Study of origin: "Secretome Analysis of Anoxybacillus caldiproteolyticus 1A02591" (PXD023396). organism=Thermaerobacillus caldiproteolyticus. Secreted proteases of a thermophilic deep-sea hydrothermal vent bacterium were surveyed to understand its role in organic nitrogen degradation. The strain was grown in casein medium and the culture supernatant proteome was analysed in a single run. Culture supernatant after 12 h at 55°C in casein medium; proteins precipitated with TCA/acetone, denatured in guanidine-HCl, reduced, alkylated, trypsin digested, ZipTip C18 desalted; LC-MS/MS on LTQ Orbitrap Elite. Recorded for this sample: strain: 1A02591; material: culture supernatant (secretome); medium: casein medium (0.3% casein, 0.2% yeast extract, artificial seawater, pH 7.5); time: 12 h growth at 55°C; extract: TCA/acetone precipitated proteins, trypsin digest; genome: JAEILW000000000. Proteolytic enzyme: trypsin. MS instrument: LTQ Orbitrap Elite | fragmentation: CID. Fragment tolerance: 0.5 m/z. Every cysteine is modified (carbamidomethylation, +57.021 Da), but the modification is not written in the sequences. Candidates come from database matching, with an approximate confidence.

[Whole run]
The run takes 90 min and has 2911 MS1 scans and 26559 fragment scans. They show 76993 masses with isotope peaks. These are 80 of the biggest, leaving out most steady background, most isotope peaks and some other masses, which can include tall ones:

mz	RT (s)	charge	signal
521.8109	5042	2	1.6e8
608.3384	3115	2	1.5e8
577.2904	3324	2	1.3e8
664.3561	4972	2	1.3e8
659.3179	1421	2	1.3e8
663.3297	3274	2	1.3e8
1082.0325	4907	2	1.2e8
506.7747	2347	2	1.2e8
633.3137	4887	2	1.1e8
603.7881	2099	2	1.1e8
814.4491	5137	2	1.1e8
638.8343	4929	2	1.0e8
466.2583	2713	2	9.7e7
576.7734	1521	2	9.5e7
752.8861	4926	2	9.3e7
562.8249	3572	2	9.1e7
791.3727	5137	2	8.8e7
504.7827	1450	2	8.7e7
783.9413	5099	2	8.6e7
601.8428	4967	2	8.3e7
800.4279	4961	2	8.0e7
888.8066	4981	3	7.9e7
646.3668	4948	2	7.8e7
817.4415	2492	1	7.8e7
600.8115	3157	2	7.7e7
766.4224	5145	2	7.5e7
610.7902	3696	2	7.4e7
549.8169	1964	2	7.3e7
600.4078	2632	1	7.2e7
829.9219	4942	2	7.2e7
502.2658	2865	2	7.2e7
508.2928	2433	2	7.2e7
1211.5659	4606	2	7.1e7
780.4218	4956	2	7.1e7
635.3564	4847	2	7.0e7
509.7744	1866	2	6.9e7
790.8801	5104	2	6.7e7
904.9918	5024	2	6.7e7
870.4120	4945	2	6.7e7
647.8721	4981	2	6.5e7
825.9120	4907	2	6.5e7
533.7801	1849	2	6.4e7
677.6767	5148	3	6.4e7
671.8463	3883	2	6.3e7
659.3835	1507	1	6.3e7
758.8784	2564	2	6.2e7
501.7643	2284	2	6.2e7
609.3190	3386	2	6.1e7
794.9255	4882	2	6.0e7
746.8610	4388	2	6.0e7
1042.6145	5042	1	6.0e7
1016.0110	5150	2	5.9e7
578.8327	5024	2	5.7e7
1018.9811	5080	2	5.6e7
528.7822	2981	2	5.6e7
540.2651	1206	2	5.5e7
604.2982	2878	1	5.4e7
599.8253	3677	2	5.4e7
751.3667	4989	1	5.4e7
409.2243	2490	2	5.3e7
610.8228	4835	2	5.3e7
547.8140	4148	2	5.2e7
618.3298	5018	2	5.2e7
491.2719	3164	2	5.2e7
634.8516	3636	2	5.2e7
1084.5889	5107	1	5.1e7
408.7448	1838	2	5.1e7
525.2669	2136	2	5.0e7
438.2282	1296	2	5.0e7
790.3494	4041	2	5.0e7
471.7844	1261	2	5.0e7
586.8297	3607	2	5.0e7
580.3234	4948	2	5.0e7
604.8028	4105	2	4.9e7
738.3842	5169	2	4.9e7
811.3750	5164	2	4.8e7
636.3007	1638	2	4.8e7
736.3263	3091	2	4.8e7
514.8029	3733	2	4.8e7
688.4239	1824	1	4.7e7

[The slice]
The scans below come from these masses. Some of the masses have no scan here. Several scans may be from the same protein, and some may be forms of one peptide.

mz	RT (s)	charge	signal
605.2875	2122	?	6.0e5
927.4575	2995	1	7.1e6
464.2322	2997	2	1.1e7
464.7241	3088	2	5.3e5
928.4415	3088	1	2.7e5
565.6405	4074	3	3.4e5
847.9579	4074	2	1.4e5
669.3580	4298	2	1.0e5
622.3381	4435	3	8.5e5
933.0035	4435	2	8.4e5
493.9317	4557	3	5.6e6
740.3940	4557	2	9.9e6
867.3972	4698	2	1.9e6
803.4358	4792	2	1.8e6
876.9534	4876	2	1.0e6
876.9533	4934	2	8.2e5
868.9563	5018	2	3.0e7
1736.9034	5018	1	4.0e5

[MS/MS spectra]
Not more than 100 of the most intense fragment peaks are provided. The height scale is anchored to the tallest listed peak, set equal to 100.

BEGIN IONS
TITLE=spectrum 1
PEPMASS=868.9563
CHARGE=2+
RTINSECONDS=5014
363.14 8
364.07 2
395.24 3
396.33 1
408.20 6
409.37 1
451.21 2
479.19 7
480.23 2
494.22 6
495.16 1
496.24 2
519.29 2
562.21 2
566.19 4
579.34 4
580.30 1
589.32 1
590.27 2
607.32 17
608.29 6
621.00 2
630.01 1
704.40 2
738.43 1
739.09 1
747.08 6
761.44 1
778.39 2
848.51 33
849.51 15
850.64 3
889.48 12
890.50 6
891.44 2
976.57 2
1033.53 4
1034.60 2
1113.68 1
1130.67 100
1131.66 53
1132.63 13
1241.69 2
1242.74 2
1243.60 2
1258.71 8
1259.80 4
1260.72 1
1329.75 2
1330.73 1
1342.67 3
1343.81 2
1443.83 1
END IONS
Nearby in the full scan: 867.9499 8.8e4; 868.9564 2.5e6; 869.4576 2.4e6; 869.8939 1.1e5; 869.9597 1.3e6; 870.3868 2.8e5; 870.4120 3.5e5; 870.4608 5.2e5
First choice: MIYAQPGQPGSLVTFK
Chance of being right: 99%
Assigned peaks: [(1130.67, "y11"), (1131.66, "y11+i"), (848.51, "y8"), (607.32, "b5 or y5"), (849.51, "y8+i"), (889.48, "b8"), (1258.71, "y12"), (479.19, "b4"), (747.08, "y14^2"), (408.20, "b3"), (494.22, "y4"), (890.50, "b8+i"), (579.34, "a5"), (1259.80, "y12+i"), (1033.53, "y10"), (1342.67, "b13"), (395.24, "y3"), (451.21, "a4"), (1343.81, "b13+i"), (590.27, "b5-17"), (621.00, "y12-18^2"), (480.23, "b4+i"), (1034.60, "y10+i"), (495.16, "y4+i"), (396.33, "y3+i"), (409.37, "b3+i")]

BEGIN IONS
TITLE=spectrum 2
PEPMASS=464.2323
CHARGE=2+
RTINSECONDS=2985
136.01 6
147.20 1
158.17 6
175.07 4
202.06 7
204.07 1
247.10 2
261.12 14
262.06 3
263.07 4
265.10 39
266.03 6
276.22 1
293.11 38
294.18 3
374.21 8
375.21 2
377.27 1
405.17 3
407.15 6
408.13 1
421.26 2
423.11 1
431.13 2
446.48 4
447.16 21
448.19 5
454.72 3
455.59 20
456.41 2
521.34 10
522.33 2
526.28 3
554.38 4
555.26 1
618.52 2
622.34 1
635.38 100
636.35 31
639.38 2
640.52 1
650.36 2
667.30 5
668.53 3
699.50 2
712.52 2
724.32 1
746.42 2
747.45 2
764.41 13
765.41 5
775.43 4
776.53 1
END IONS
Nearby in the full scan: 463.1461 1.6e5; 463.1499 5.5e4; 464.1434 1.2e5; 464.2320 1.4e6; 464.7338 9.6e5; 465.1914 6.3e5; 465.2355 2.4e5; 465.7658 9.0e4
First choice: YENFIGGK
Chance of being right: 99%
Assigned peaks: [(635.38, "y6"), (265.10, "a2"), (293.11, "b2"), (636.35, "y6+i"), (261.12, "y3"), (764.41, "y7"), (521.34, "y5"), (374.21, "y4"), (407.15, "b3"), (765.41, "y7+i"), (667.30, "b5"), (526.28, "a4"), (375.21, "y4+i"), (650.36, "b5-17"), (522.33, "y5+i"), (408.13, "b3+i")]

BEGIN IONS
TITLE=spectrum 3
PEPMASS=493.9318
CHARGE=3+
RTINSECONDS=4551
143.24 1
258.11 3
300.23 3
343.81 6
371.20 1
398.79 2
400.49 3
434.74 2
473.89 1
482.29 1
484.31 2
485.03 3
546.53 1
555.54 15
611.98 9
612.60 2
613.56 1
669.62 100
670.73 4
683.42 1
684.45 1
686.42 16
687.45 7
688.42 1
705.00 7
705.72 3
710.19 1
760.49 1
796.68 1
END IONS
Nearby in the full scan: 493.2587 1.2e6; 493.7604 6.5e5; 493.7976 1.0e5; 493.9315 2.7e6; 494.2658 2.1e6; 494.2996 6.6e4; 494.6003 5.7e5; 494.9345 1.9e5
First choice: AADIELALDAAHAAK
Chance of being right: 99%
Assigned peaks: [(669.62, "y13^2"), (555.54, "y11^2"), (611.98, "y12^2"), (705.00, "y14^2"), (258.11, "b3"), (683.42, "y7")]

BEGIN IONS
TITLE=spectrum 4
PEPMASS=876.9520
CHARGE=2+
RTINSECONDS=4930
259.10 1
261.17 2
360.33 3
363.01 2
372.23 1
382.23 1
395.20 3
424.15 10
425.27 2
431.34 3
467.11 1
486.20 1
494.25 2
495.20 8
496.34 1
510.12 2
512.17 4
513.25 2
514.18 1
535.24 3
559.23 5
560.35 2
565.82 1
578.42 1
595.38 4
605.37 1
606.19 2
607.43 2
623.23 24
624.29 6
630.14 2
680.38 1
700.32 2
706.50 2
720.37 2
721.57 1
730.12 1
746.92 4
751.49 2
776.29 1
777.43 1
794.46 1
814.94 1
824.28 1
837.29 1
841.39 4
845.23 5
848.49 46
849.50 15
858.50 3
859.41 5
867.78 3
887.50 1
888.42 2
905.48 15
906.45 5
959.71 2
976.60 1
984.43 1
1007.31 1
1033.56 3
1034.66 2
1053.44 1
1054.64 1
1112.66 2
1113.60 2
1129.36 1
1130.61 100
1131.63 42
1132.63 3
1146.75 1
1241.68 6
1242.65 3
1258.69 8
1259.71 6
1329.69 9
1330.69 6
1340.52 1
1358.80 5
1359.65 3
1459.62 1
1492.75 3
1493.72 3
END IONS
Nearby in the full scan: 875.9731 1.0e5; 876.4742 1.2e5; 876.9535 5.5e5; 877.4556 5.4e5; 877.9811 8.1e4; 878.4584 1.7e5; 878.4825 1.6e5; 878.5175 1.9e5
Against scan 1, this peptide measures about 15.99 Da heavier. Recurring here: scan 1's y3, y4, y8, y10, y11, y12 and y14^2. Shifted by that mass: that scan's b3 to 424.15, b4 to 495.20, b8 to 905.48, b13 to 1358.80.
First choice: M(ox)IYAQPGQPGSLVTFK
Chance of being right: 99%
Assigned peaks: [(1130.61, "y11"), (848.49, "y8"), (1131.63, "y11+i"), (623.23, "b5"), (849.50, "y8+i"), (905.48, "b8"), (424.15, "b3"), (1329.69, "y13"), (495.20, "b4"), (1258.69, "y12"), (624.29, "b5+i"), (1358.80, "b13"), (906.45, "b8+i"), (595.38, "a5"), (746.92, "y14^2"), (1493.72, "y14+i"), (1492.75, "y14"), (1033.56, "y10"), (1359.65, "b13+i"), (395.20, "y3"), (888.42, "b8-17"), (606.19, "b5-17"), (425.27, "b3+i"), (1034.66, "y10+i"), (494.25, "y4"), (496.34, "b4+i")]

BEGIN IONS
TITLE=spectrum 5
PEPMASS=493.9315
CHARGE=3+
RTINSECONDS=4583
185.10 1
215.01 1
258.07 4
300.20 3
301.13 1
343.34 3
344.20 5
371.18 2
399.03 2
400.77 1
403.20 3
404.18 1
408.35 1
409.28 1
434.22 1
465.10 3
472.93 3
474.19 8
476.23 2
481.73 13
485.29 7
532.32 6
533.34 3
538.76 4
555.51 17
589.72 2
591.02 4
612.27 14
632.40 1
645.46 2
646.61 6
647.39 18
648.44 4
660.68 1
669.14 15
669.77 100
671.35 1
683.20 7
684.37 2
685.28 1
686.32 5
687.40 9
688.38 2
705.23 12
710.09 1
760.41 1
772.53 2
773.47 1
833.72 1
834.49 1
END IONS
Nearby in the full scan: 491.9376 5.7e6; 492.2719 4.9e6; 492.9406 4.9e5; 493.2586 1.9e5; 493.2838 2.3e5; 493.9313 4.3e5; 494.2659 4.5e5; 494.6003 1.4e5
Same precursor as scan 3. Recurring here: that scan's b3, y7, y11^2, y12^2, y13^2 and y14^2.
First choice: AADIELALDAAHAAK
Chance of being right: 99%
Assigned peaks: [(669.77, "y13^2"), (555.51, "y11^2"), (612.27, "y12^2"), (481.73, "y10-18^2"), (705.23, "y14^2"), (683.20, "y7"), (258.07, "b3"), (371.18, "b4")]

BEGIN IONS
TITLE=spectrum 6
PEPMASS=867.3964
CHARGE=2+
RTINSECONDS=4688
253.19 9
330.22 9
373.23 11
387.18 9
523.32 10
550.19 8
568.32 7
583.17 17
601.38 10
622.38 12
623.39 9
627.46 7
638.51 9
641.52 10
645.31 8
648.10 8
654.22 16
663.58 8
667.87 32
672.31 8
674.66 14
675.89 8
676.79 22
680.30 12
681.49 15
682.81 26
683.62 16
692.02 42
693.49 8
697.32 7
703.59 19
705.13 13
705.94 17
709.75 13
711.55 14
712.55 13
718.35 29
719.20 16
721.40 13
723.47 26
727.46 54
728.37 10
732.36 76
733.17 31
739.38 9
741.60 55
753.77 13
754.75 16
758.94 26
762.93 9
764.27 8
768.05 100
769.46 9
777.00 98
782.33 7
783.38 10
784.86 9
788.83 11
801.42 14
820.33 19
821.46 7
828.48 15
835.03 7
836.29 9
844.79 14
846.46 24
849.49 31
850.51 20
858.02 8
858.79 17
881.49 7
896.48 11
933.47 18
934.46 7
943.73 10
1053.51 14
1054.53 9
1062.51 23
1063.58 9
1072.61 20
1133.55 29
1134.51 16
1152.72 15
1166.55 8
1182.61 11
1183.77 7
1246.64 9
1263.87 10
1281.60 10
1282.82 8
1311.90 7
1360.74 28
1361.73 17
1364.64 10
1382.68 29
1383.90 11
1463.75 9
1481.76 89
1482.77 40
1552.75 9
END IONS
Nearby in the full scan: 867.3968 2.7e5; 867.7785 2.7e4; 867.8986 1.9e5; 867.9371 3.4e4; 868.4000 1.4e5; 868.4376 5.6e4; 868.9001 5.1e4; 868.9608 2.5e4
First choice: AEEGTLAEIDHDTVAY
Chance of being right: 99%
Assigned peaks: [(777.00, "b15^2"), (1481.76, "b14"), (741.60, "b14^2"), (692.02, "b13^2"), (1482.77, "b14+i"), (1133.55, "y10"), (1382.68, "b13"), (1062.51, "y9"), (820.33, "y7"), (933.47, "y8"), (1134.51, "y10+i"), (801.42, "b8"), (896.48, "b9-18"), (601.38, "b6"), (783.38, "b8-18"), (1281.60, "b12"), (1364.64, "b13-18"), (387.18, "b4"), (330.22, "b3"), (1063.58, "y9+i"), (1463.75, "b14-18"), (253.19, "y2"), (1552.75, "b15"), (1246.64, "y11"), (1166.55, "b11"), (672.31, "b7"), (550.19, "y5-18"), (821.46, "y7+i"), (934.46, "y8+i"), (568.32, "y5")]

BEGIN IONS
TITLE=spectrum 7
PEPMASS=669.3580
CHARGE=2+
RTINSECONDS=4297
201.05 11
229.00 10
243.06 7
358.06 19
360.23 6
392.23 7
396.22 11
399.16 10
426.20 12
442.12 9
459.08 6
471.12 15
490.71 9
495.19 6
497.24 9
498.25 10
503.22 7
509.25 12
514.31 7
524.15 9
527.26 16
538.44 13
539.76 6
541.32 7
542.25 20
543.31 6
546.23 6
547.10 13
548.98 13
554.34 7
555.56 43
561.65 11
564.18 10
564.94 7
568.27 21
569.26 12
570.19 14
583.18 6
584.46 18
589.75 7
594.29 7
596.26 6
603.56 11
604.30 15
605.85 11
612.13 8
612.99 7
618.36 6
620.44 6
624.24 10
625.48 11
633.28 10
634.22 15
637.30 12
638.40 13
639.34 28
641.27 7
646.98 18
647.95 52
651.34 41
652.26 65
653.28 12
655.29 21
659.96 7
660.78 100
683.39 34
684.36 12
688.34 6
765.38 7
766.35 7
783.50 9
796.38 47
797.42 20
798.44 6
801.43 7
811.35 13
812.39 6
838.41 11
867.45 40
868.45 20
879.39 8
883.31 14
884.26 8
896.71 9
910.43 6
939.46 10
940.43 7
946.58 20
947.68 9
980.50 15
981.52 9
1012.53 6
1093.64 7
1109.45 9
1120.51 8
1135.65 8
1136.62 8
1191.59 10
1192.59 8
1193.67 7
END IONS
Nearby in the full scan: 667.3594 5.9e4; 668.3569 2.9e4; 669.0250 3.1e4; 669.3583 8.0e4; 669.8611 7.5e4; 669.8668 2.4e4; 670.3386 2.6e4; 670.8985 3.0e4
Compared with scan 5, the neutral mass is about 142.07 Da lighter. Shared peaks include scan 5's y7 and y11^2. Moved by the same mass: scan 5's b4 to 229.00 (b2 here).
First choice: DIELALDAAHAAK
Chance of being right: 99%
Assigned peaks: [(660.78, "prec-18^2"), (796.38, "y8"), (555.56, "y11^2"), (867.45, "y9"), (683.39, "y7"), (568.27, "y6"), (655.29, "b6"), (797.42, "y8+i"), (542.25, "b5"), (868.45, "y9+i"), (358.06, "b3"), (471.12, "b4"), (980.50, "y10"), (426.20, "y4"), (684.36, "y7+i"), (637.30, "b6-18"), (201.05, "a2 or y2-17"), (1191.59, "b12"), (229.00, "b2"), (490.71, "y10^2"), (524.15, "b5-18"), (981.52, "y10+i"), (497.24, "y5"), (1109.45, "y11"), (1192.59, "b12+i"), (1120.51, "b11"), (514.31, "a5"), (543.31, "b5+i")]

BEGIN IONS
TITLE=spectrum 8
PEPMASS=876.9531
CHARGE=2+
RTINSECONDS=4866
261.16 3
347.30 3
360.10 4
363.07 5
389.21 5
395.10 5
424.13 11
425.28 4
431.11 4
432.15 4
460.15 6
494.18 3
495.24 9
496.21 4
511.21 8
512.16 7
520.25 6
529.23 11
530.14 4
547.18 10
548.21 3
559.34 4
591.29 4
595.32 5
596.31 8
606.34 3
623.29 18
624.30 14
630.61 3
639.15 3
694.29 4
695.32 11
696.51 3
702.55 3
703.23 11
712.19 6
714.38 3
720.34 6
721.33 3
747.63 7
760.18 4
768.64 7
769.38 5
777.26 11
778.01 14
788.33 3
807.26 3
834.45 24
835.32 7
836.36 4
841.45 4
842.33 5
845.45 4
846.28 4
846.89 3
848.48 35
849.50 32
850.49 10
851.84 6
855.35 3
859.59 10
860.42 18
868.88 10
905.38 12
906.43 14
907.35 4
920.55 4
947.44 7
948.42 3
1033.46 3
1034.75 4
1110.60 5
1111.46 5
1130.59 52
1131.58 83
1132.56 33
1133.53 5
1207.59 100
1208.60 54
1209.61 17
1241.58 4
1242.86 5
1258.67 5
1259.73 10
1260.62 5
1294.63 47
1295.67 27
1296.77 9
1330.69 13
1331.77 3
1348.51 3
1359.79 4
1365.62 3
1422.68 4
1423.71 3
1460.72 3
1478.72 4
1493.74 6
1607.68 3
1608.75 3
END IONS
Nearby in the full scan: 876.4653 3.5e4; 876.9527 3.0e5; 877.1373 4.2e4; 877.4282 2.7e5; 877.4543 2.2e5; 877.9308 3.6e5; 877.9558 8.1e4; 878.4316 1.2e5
The same precursor as scan 4. Shared peaks include scan 4's b5, b8, y3, y4, y8, y10, y11 and y12.
First choice: M(ox)IYAQPGQPGSLVTFK
Chance of being right: 99%
Assigned peaks: [(1130.59, "y11"), (848.48, "y8"), (623.29, "b5"), (1330.69, "a13"), (905.38, "b8"), (777.26, "b7"), (424.13, "b3"), (703.23, "b6-17"), (1259.73, "b12"), (868.88, "prec-17^2"), (495.24, "b4"), (720.34, "b6"), (1260.62, "b12+i"), (595.32, "a5"), (1258.67, "y12"), (395.10, "y3"), (694.29, "y6"), (425.28, "b3+i"), (496.21, "b4+i"), (1033.46, "y10"), (494.18, "y4"), (261.16, "b2"), (606.34, "b5-17"), (721.33, "b6+i")]

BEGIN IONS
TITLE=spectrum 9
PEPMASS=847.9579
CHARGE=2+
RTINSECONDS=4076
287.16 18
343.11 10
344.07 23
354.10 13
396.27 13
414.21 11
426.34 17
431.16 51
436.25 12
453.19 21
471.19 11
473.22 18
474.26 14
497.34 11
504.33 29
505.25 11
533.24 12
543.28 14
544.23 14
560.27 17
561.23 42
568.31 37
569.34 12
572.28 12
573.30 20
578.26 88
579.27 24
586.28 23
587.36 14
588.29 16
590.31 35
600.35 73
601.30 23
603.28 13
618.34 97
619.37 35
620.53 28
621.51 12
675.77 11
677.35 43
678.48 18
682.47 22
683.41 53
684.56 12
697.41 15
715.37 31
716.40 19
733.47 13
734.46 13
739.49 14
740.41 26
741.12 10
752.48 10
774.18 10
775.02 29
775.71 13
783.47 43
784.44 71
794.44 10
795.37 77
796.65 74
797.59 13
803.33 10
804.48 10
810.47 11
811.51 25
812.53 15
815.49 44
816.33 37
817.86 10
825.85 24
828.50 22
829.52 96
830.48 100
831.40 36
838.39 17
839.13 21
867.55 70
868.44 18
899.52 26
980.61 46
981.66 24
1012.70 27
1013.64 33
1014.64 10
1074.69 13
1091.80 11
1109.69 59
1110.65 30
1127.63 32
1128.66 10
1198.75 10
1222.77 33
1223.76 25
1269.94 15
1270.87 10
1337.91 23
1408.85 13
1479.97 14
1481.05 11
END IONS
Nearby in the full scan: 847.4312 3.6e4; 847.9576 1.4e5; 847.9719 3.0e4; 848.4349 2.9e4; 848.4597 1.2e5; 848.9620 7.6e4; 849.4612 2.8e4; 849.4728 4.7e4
Compared with scan 5, this peptide measures about 215.13 Da heavier. Shared peaks include that scan's y7. Moved by the same mass: that scan's b3 to 473.22 (b5 here), b4 to 586.28 (b6 here).
First choice: SKAADIELALDAAHAAK
Chance of being right: 99%
Assigned peaks: [(796.65, "y8"), (867.55, "y9"), (1109.69, "y11"), (683.41, "y7"), (980.61, "y10"), (568.31, "y6"), (1222.77, "y12"), (1127.63, "b11"), (715.37, "b7"), (1110.65, "y11+i"), (1012.70, "b10"), (740.41, "y15^2"), (899.52, "b9"), (1223.76, "y12+i"), (811.51, "b8-17"), (981.66, "y10+i"), (1337.91, "y13"), (586.28, "b6"), (828.50, "b8"), (839.13, "prec-18^2"), (716.40, "b7+i"), (287.16, "b3"), (868.44, "y9+i"), (473.22, "b5"), (426.34, "y4"), (697.41, "b7-18"), (812.53, "b8-17+i"), (1479.97, "y15"), (797.59, "y8+i"), (1408.85, "y14"), (684.56, "y7+i"), (1481.05, "y15+i"), (810.47, "b8-18"), (497.34, "y5"), (1128.66, "b11+i"), (1198.75, "b12")]

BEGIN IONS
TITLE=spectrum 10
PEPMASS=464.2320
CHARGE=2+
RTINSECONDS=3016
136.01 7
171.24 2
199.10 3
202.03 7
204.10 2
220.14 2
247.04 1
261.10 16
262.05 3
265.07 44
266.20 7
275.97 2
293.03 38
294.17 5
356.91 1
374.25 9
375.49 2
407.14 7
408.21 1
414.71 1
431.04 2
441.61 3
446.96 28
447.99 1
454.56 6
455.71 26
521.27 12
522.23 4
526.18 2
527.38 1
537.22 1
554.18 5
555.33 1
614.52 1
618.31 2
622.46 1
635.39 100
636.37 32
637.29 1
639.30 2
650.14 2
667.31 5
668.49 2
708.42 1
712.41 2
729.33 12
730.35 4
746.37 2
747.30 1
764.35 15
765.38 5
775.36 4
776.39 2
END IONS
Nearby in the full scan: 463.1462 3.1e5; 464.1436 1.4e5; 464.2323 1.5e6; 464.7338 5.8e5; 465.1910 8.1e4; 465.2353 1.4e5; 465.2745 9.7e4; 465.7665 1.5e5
Same precursor as scan 2. Shared peaks include scan 2's b2, b3, b5, y3, y4, y5, y6 and y7.
First choice: YENFIGGK
Chance of being right: 99%
Assigned peaks: [(635.39, "y6"), (265.07, "a2"), (293.03, "b2"), (636.37, "y6+i"), (261.10, "y3"), (764.35, "y7"), (521.27, "y5"), (374.25, "y4"), (407.14, "b3"), (554.18, "b4"), (765.38, "y7+i"), (667.31, "b5"), (522.23, "y5+i"), (668.49, "b5+i"), (526.18, "a4"), (555.33, "b4+i"), (408.21, "b3+i")]

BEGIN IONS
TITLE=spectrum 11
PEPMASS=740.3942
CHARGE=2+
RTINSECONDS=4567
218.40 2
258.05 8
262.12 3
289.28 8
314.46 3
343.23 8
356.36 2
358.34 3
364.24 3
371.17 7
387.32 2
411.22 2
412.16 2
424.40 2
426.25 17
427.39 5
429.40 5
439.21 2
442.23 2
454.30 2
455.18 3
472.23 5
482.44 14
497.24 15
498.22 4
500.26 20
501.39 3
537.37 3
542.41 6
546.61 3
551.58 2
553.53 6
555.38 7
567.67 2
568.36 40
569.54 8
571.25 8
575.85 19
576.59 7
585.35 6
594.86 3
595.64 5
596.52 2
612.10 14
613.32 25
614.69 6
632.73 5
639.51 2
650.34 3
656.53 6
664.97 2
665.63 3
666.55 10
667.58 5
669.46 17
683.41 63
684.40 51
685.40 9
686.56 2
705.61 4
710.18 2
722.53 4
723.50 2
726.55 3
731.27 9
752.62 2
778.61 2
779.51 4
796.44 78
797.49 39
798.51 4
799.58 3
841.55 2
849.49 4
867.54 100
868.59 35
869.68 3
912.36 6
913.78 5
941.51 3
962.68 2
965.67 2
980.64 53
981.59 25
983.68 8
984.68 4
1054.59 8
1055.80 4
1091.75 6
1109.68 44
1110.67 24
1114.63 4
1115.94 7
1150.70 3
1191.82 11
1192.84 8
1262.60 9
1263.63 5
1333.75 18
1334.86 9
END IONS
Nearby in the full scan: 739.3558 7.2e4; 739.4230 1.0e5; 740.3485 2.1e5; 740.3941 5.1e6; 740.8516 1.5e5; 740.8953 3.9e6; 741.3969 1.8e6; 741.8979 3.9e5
The same neutral mass as scan 3, in a different charge state and at about the same time. Shared peaks include that scan's b3, y7, y11^2, y12^2 and y13^2.
First choice: AADIELALDAAHAAK
Chance of being right: 99%
Assigned peaks: [(867.54, "y9"), (796.44, "y8"), (683.41, "y7"), (980.64, "y10"), (1109.68, "y11"), (568.36, "y6"), (868.59, "y9+i"), (613.32, "b6"), (981.59, "y10+i"), (1110.67, "y11+i"), (500.26, "b5"), (1333.75, "b14"), (426.25, "y4"), (669.46, "y13^2"), (497.24, "y5"), (612.10, "y12^2"), (1191.82, "b12"), (1262.60, "b13"), (731.27, "prec-18^2"), (1334.86, "b14+i"), (258.05, "b3"), (343.23, "a4"), (569.54, "y6+i"), (1192.84, "b12+i"), (983.68, "b10"), (289.28, "y3"), (1054.59, "b11"), (371.17, "b4"), (555.38, "y11^2"), (585.35, "a6"), (427.39, "y4+i"), (1263.63, "b13+i"), (472.23, "a5"), (498.22, "y5+i"), (849.49, "y9-18"), (984.68, "b10+i"), (501.39, "b5+i"), (962.68, "y10-18")]

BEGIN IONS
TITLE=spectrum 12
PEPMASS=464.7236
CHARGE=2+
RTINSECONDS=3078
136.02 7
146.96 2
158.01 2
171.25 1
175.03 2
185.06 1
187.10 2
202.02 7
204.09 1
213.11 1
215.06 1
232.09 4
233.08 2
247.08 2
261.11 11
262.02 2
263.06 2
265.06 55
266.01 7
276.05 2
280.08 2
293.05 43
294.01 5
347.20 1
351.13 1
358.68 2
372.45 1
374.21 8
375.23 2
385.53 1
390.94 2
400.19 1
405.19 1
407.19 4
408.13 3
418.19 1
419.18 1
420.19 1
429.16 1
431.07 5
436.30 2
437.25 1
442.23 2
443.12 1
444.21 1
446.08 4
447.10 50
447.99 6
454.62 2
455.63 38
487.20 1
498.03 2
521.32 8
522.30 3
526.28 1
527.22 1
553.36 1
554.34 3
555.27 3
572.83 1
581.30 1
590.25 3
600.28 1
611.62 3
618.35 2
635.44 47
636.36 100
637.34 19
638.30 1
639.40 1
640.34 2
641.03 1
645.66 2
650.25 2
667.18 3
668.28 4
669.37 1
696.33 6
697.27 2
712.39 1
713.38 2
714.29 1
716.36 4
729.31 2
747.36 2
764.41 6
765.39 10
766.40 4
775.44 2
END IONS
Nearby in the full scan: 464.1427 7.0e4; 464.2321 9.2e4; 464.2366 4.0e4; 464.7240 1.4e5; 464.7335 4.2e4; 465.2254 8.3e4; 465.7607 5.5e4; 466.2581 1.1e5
Compared with scan 2, this peptide measures about 0.98 Da heavier. The peaks in common include scan 2's b2, y3, y4 and y5.
First choice: YEN(deam)FIGGK
Chance of being right: 98%
Assigned peaks: [(636.36, "y6"), (265.06, "a2"), (293.05, "b2"), (455.63, "prec-18^2"), (637.34, "y6+i"), (261.11, "y3"), (765.39, "y7"), (374.21, "y4"), (521.32, "y5"), (764.41, "b7-18"), (668.28, "b5"), (766.40, "y7+i"), (408.13, "b3"), (522.30, "y5+i"), (375.23, "y4+i"), (669.37, "b5+i")]

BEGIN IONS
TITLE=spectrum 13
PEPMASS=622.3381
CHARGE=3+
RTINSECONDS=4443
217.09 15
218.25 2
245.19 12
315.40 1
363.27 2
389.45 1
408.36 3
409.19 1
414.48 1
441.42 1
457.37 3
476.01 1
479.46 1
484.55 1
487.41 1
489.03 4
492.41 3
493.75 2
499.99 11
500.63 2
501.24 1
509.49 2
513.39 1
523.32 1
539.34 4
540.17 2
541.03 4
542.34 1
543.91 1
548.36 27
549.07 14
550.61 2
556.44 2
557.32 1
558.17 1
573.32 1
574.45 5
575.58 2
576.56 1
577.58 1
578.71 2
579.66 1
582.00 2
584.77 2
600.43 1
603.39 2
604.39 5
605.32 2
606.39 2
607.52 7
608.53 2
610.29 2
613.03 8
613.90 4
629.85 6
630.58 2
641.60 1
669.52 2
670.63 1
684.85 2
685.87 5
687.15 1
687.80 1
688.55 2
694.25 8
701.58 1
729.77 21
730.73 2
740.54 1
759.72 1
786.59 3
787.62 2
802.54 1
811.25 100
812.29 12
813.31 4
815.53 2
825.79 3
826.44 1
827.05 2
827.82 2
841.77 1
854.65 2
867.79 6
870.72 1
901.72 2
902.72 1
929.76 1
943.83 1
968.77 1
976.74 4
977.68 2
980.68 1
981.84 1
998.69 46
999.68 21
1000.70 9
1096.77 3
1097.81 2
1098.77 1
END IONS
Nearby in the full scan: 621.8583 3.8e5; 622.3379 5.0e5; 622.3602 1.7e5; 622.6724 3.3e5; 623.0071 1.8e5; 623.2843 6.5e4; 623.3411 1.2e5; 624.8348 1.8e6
Against scan 1, this peptide measures about 128.09 Da heavier. The peaks in common include scan 1's b3. Shifted by that mass, divided by the ion's charge: scan 1's b4 to 607.52 (b5 here), y8 to 976.74 (y9 here), y14^2 to 811.25 (y15^2 here).
First choice: MIYAQPGQPGSLVTFKK
Chance of being right: 90%
Assigned peaks: [(811.25, "y15^2"), (729.77, "y14^2"), (217.09, "a2"), (245.19, "b2"), (694.25, "y13^2"), (607.52, "b5"), (867.79, "y16^2"), (976.74, "y9"), (489.03, "y9^2"), (408.36, "b3"), (608.53, "b5+i"), (977.68, "y9+i"), (409.19, "b3+i")]

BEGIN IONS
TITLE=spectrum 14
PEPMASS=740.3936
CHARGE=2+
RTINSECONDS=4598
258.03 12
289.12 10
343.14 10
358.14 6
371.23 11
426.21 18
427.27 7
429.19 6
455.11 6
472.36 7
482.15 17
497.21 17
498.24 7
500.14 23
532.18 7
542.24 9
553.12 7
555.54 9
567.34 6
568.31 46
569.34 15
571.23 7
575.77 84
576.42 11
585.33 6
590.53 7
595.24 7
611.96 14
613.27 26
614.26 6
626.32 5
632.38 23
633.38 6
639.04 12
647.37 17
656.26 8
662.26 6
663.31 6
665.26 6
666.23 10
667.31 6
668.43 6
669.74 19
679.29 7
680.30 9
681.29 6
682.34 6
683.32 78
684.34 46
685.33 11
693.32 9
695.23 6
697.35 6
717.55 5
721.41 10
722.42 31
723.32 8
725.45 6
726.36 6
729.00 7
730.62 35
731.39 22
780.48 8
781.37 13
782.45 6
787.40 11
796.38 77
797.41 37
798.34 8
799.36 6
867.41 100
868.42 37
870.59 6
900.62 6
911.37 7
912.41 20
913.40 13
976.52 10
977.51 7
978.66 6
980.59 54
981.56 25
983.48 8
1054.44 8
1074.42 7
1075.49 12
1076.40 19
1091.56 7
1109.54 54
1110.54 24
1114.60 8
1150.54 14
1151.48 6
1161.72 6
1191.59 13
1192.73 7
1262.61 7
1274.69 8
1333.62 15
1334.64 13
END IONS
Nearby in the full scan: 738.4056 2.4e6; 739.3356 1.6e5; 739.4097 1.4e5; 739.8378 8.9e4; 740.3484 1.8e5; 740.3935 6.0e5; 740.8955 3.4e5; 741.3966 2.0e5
The same neutral mass as scan 5, at another charge and at about the same time. Recurring here: that scan's b3, b4, y7, y11^2 and y12^2.
First choice: AADIELALDAAHAAK
Chance of being right: 99%
Assigned peaks: [(867.41, "y9"), (683.32, "y7"), (796.38, "y8"), (1109.54, "y11"), (980.59, "y10"), (568.31, "y6"), (868.42, "y9+i"), (613.27, "b6"), (981.56, "y10+i"), (1110.54, "y11+i"), (500.14, "b5"), (912.41, "b9"), (426.21, "y4"), (497.21, "y5"), (482.15, "b5-18"), (569.34, "y6+i"), (1333.62, "b14"), (611.96, "y12^2"), (1191.59, "b12"), (913.40, "b9+i"), (1334.64, "b14+i"), (258.03, "b3"), (371.23, "b4"), (666.23, "y7-17 or b7-18"), (289.12, "y3"), (343.14, "a4"), (555.54, "y11^2"), (1054.44, "b11"), (983.48, "b10"), (1262.61, "b13"), (498.24, "y5+i"), (1192.73, "b12+i"), (427.27, "y4+i"), (1091.56, "y11-18"), (595.24, "b6-18"), (614.26, "b6+i"), (665.26, "y7-18"), (585.33, "a6")]

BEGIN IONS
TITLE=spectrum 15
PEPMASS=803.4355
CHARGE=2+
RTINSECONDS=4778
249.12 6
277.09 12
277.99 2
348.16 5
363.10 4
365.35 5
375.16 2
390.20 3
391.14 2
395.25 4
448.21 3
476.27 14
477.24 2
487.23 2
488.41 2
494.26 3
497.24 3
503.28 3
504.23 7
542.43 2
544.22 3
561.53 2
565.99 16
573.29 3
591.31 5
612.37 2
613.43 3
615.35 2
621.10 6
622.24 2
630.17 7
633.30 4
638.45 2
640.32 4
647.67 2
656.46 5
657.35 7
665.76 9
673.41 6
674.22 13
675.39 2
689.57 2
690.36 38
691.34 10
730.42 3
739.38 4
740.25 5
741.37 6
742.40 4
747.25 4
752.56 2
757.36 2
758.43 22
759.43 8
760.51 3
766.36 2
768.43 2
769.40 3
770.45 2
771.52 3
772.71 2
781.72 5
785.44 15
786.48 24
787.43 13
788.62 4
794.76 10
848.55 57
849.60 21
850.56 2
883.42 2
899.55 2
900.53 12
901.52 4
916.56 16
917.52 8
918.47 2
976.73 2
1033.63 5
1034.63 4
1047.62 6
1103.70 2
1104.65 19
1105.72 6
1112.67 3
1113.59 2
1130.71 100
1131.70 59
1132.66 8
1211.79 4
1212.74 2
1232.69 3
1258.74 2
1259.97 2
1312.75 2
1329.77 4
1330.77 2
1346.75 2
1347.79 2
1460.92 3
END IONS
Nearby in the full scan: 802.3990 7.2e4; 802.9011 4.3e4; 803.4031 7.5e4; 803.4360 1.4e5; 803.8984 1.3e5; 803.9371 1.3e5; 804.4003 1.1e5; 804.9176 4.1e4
Compared with scan 1, the neutral mass is about 131.04 Da lighter. The peaks in common include scan 1's y3, y4, y8, y10, y11 and y12. Moved by the same mass: that scan's b3 to 277.09 (b2 here), b4 to 348.16 (b3 here), b8 to 758.43 (b7 here), b13 to 1211.79 (b12 here).
First choice: IYAQPGQPGSLVTFK
Chance of being right: 99%
Assigned peaks: [(1130.71, "y11"), (1131.70, "y11+i"), (848.55, "y8"), (758.43, "b7"), (849.60, "y8+i"), (565.99, "y11^2"), (476.27, "b4"), (277.09, "b2"), (794.76, "prec-18^2"), (665.76, "y13^2"), (759.43, "b7+i"), (249.12, "a2"), (741.37, "b7-17"), (348.16, "b3"), (1033.63, "y10"), (1211.79, "b12"), (395.25, "y3"), (1329.77, "y13"), (742.40, "b7-17+i"), (1034.63, "y10+i"), (573.29, "b5"), (448.21, "a4"), (730.42, "a7"), (613.43, "b6-17"), (494.26, "y4"), (1212.74, "b12+i"), (1330.77, "y13+i"), (612.37, "b6-18"), (1258.74, "y12")]

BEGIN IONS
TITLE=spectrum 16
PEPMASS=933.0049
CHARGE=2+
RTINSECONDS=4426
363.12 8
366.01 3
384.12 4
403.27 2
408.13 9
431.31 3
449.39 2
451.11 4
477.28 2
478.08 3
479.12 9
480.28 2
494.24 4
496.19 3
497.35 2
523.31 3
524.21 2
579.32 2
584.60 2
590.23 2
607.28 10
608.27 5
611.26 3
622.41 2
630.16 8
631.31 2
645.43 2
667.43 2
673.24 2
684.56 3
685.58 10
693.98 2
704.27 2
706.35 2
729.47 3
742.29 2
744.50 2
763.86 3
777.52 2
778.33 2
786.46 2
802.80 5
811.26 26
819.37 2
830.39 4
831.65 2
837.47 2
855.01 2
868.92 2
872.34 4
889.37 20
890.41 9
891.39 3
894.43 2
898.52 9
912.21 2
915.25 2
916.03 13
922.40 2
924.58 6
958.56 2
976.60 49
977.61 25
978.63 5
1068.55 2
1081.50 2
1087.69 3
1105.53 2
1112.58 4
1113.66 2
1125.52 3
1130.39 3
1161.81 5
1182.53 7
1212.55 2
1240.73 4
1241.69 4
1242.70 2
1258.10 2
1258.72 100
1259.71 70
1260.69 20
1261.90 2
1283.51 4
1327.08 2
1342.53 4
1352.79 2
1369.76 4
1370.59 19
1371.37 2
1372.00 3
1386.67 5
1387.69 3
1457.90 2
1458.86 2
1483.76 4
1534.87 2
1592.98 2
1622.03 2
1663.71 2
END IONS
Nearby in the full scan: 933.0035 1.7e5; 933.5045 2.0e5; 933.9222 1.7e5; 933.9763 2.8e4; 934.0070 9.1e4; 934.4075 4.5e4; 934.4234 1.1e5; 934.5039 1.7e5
Same neutral mass as scan 13, in a different charge state and at about the same time. Shared peaks include that scan's b3, b5, y9, y14^2 and y15^2.
First choice: MIYAQPGQPGSLVTFKK
Chance of being right: 99%
Assigned peaks: [(1258.72, "y12"), (1259.71, "y12+i"), (976.60, "y9"), (811.26, "y15^2"), (977.61, "y9+i"), (889.37, "b8"), (607.28, "b5"), (890.41, "b8+i"), (479.12, "b4"), (408.13, "b3"), (608.27, "b5+i"), (1386.67, "y13"), (1369.76, "y13-17"), (451.11, "a4"), (872.34, "b8-17"), (1112.58, "b11-18"), (1240.73, "y12-18"), (1342.53, "b13"), (1387.69, "y13+i"), (729.47, "y14^2"), (523.31, "y4"), (1130.39, "b11"), (579.32, "a5"), (1457.90, "y14"), (958.56, "y9-18"), (1458.86, "y14+i"), (1113.66, "b11-18+i"), (480.28, "b4+i")]

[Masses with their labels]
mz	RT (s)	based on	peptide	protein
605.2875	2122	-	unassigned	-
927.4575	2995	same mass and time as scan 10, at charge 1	YENFIGGK	Putative aldehyde dehydrogenase AldA (A0A7W0BY09)
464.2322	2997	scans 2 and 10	YENFIGGK	Putative aldehyde dehydrogenase AldA (A0A7W0BY09)
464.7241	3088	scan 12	YEN(deam)FIGGK	Putative aldehyde dehydrogenase AldA (A0A7W0BY09)
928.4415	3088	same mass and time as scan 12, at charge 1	YEN(deam)FIGGK	Putative aldehyde dehydrogenase AldA (A0A7W0BY09)
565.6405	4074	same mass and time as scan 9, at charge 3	SKAADIELALDAAHAAK	Putative aldehyde dehydrogenase AldA (A0A7W0BY09)
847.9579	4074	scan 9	SKAADIELALDAAHAAK	Putative aldehyde dehydrogenase AldA (A0A7W0BY09)
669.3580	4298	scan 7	DIELALDAAHAAK	Putative aldehyde dehydrogenase AldA (A0A7W0BY09)
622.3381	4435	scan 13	MIYAQPGQPGSLVTFKK	Putative aldehyde dehydrogenase AldA (A0A7W0BY09)
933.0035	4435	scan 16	MIYAQPGQPGSLVTFKK	Putative aldehyde dehydrogenase AldA (A0A7W0BY09)
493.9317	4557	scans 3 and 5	AADIELALDAAHAAK	Putative aldehyde dehydrogenase AldA (A0A7W0BY09)
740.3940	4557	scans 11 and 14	AADIELALDAAHAAK	Putative aldehyde dehydrogenase AldA (A0A7W0BY09)
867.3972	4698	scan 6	AEEGTLAEIDHDTVAY	Putative aldehyde dehydrogenase AldA (A0A7W0BY09)
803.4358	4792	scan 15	IYAQPGQPGSLVTFK	Putative aldehyde dehydrogenase AldA (A0A7W0BY09)
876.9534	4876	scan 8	M(ox)IYAQPGQPGSLVTFK	Putative aldehyde dehydrogenase AldA (A0A7W0BY09)
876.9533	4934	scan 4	M(ox)IYAQPGQPGSLVTFK	Putative aldehyde dehydrogenase AldA (A0A7W0BY09)
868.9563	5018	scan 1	MIYAQPGQPGSLVTFK	Putative aldehyde dehydrogenase AldA (A0A7W0BY09)
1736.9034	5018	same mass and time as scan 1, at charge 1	MIYAQPGQPGSLVTFK	Putative aldehyde dehydrogenase AldA (A0A7W0BY09)

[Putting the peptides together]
- Scans 1, 2, 3, 4, 5, 6, 7, 8, 9, 10, 11, 12, 13, 14, 15 and 16: 8 peptides of Putative aldehyde dehydrogenase AldA (HNR31_001308, A0A7W0BY09, Thermaerobacillus caldiproteolyticus). These scans cover residues 1-17, 19-26, 53-69 and 134-149 of its 506 residues.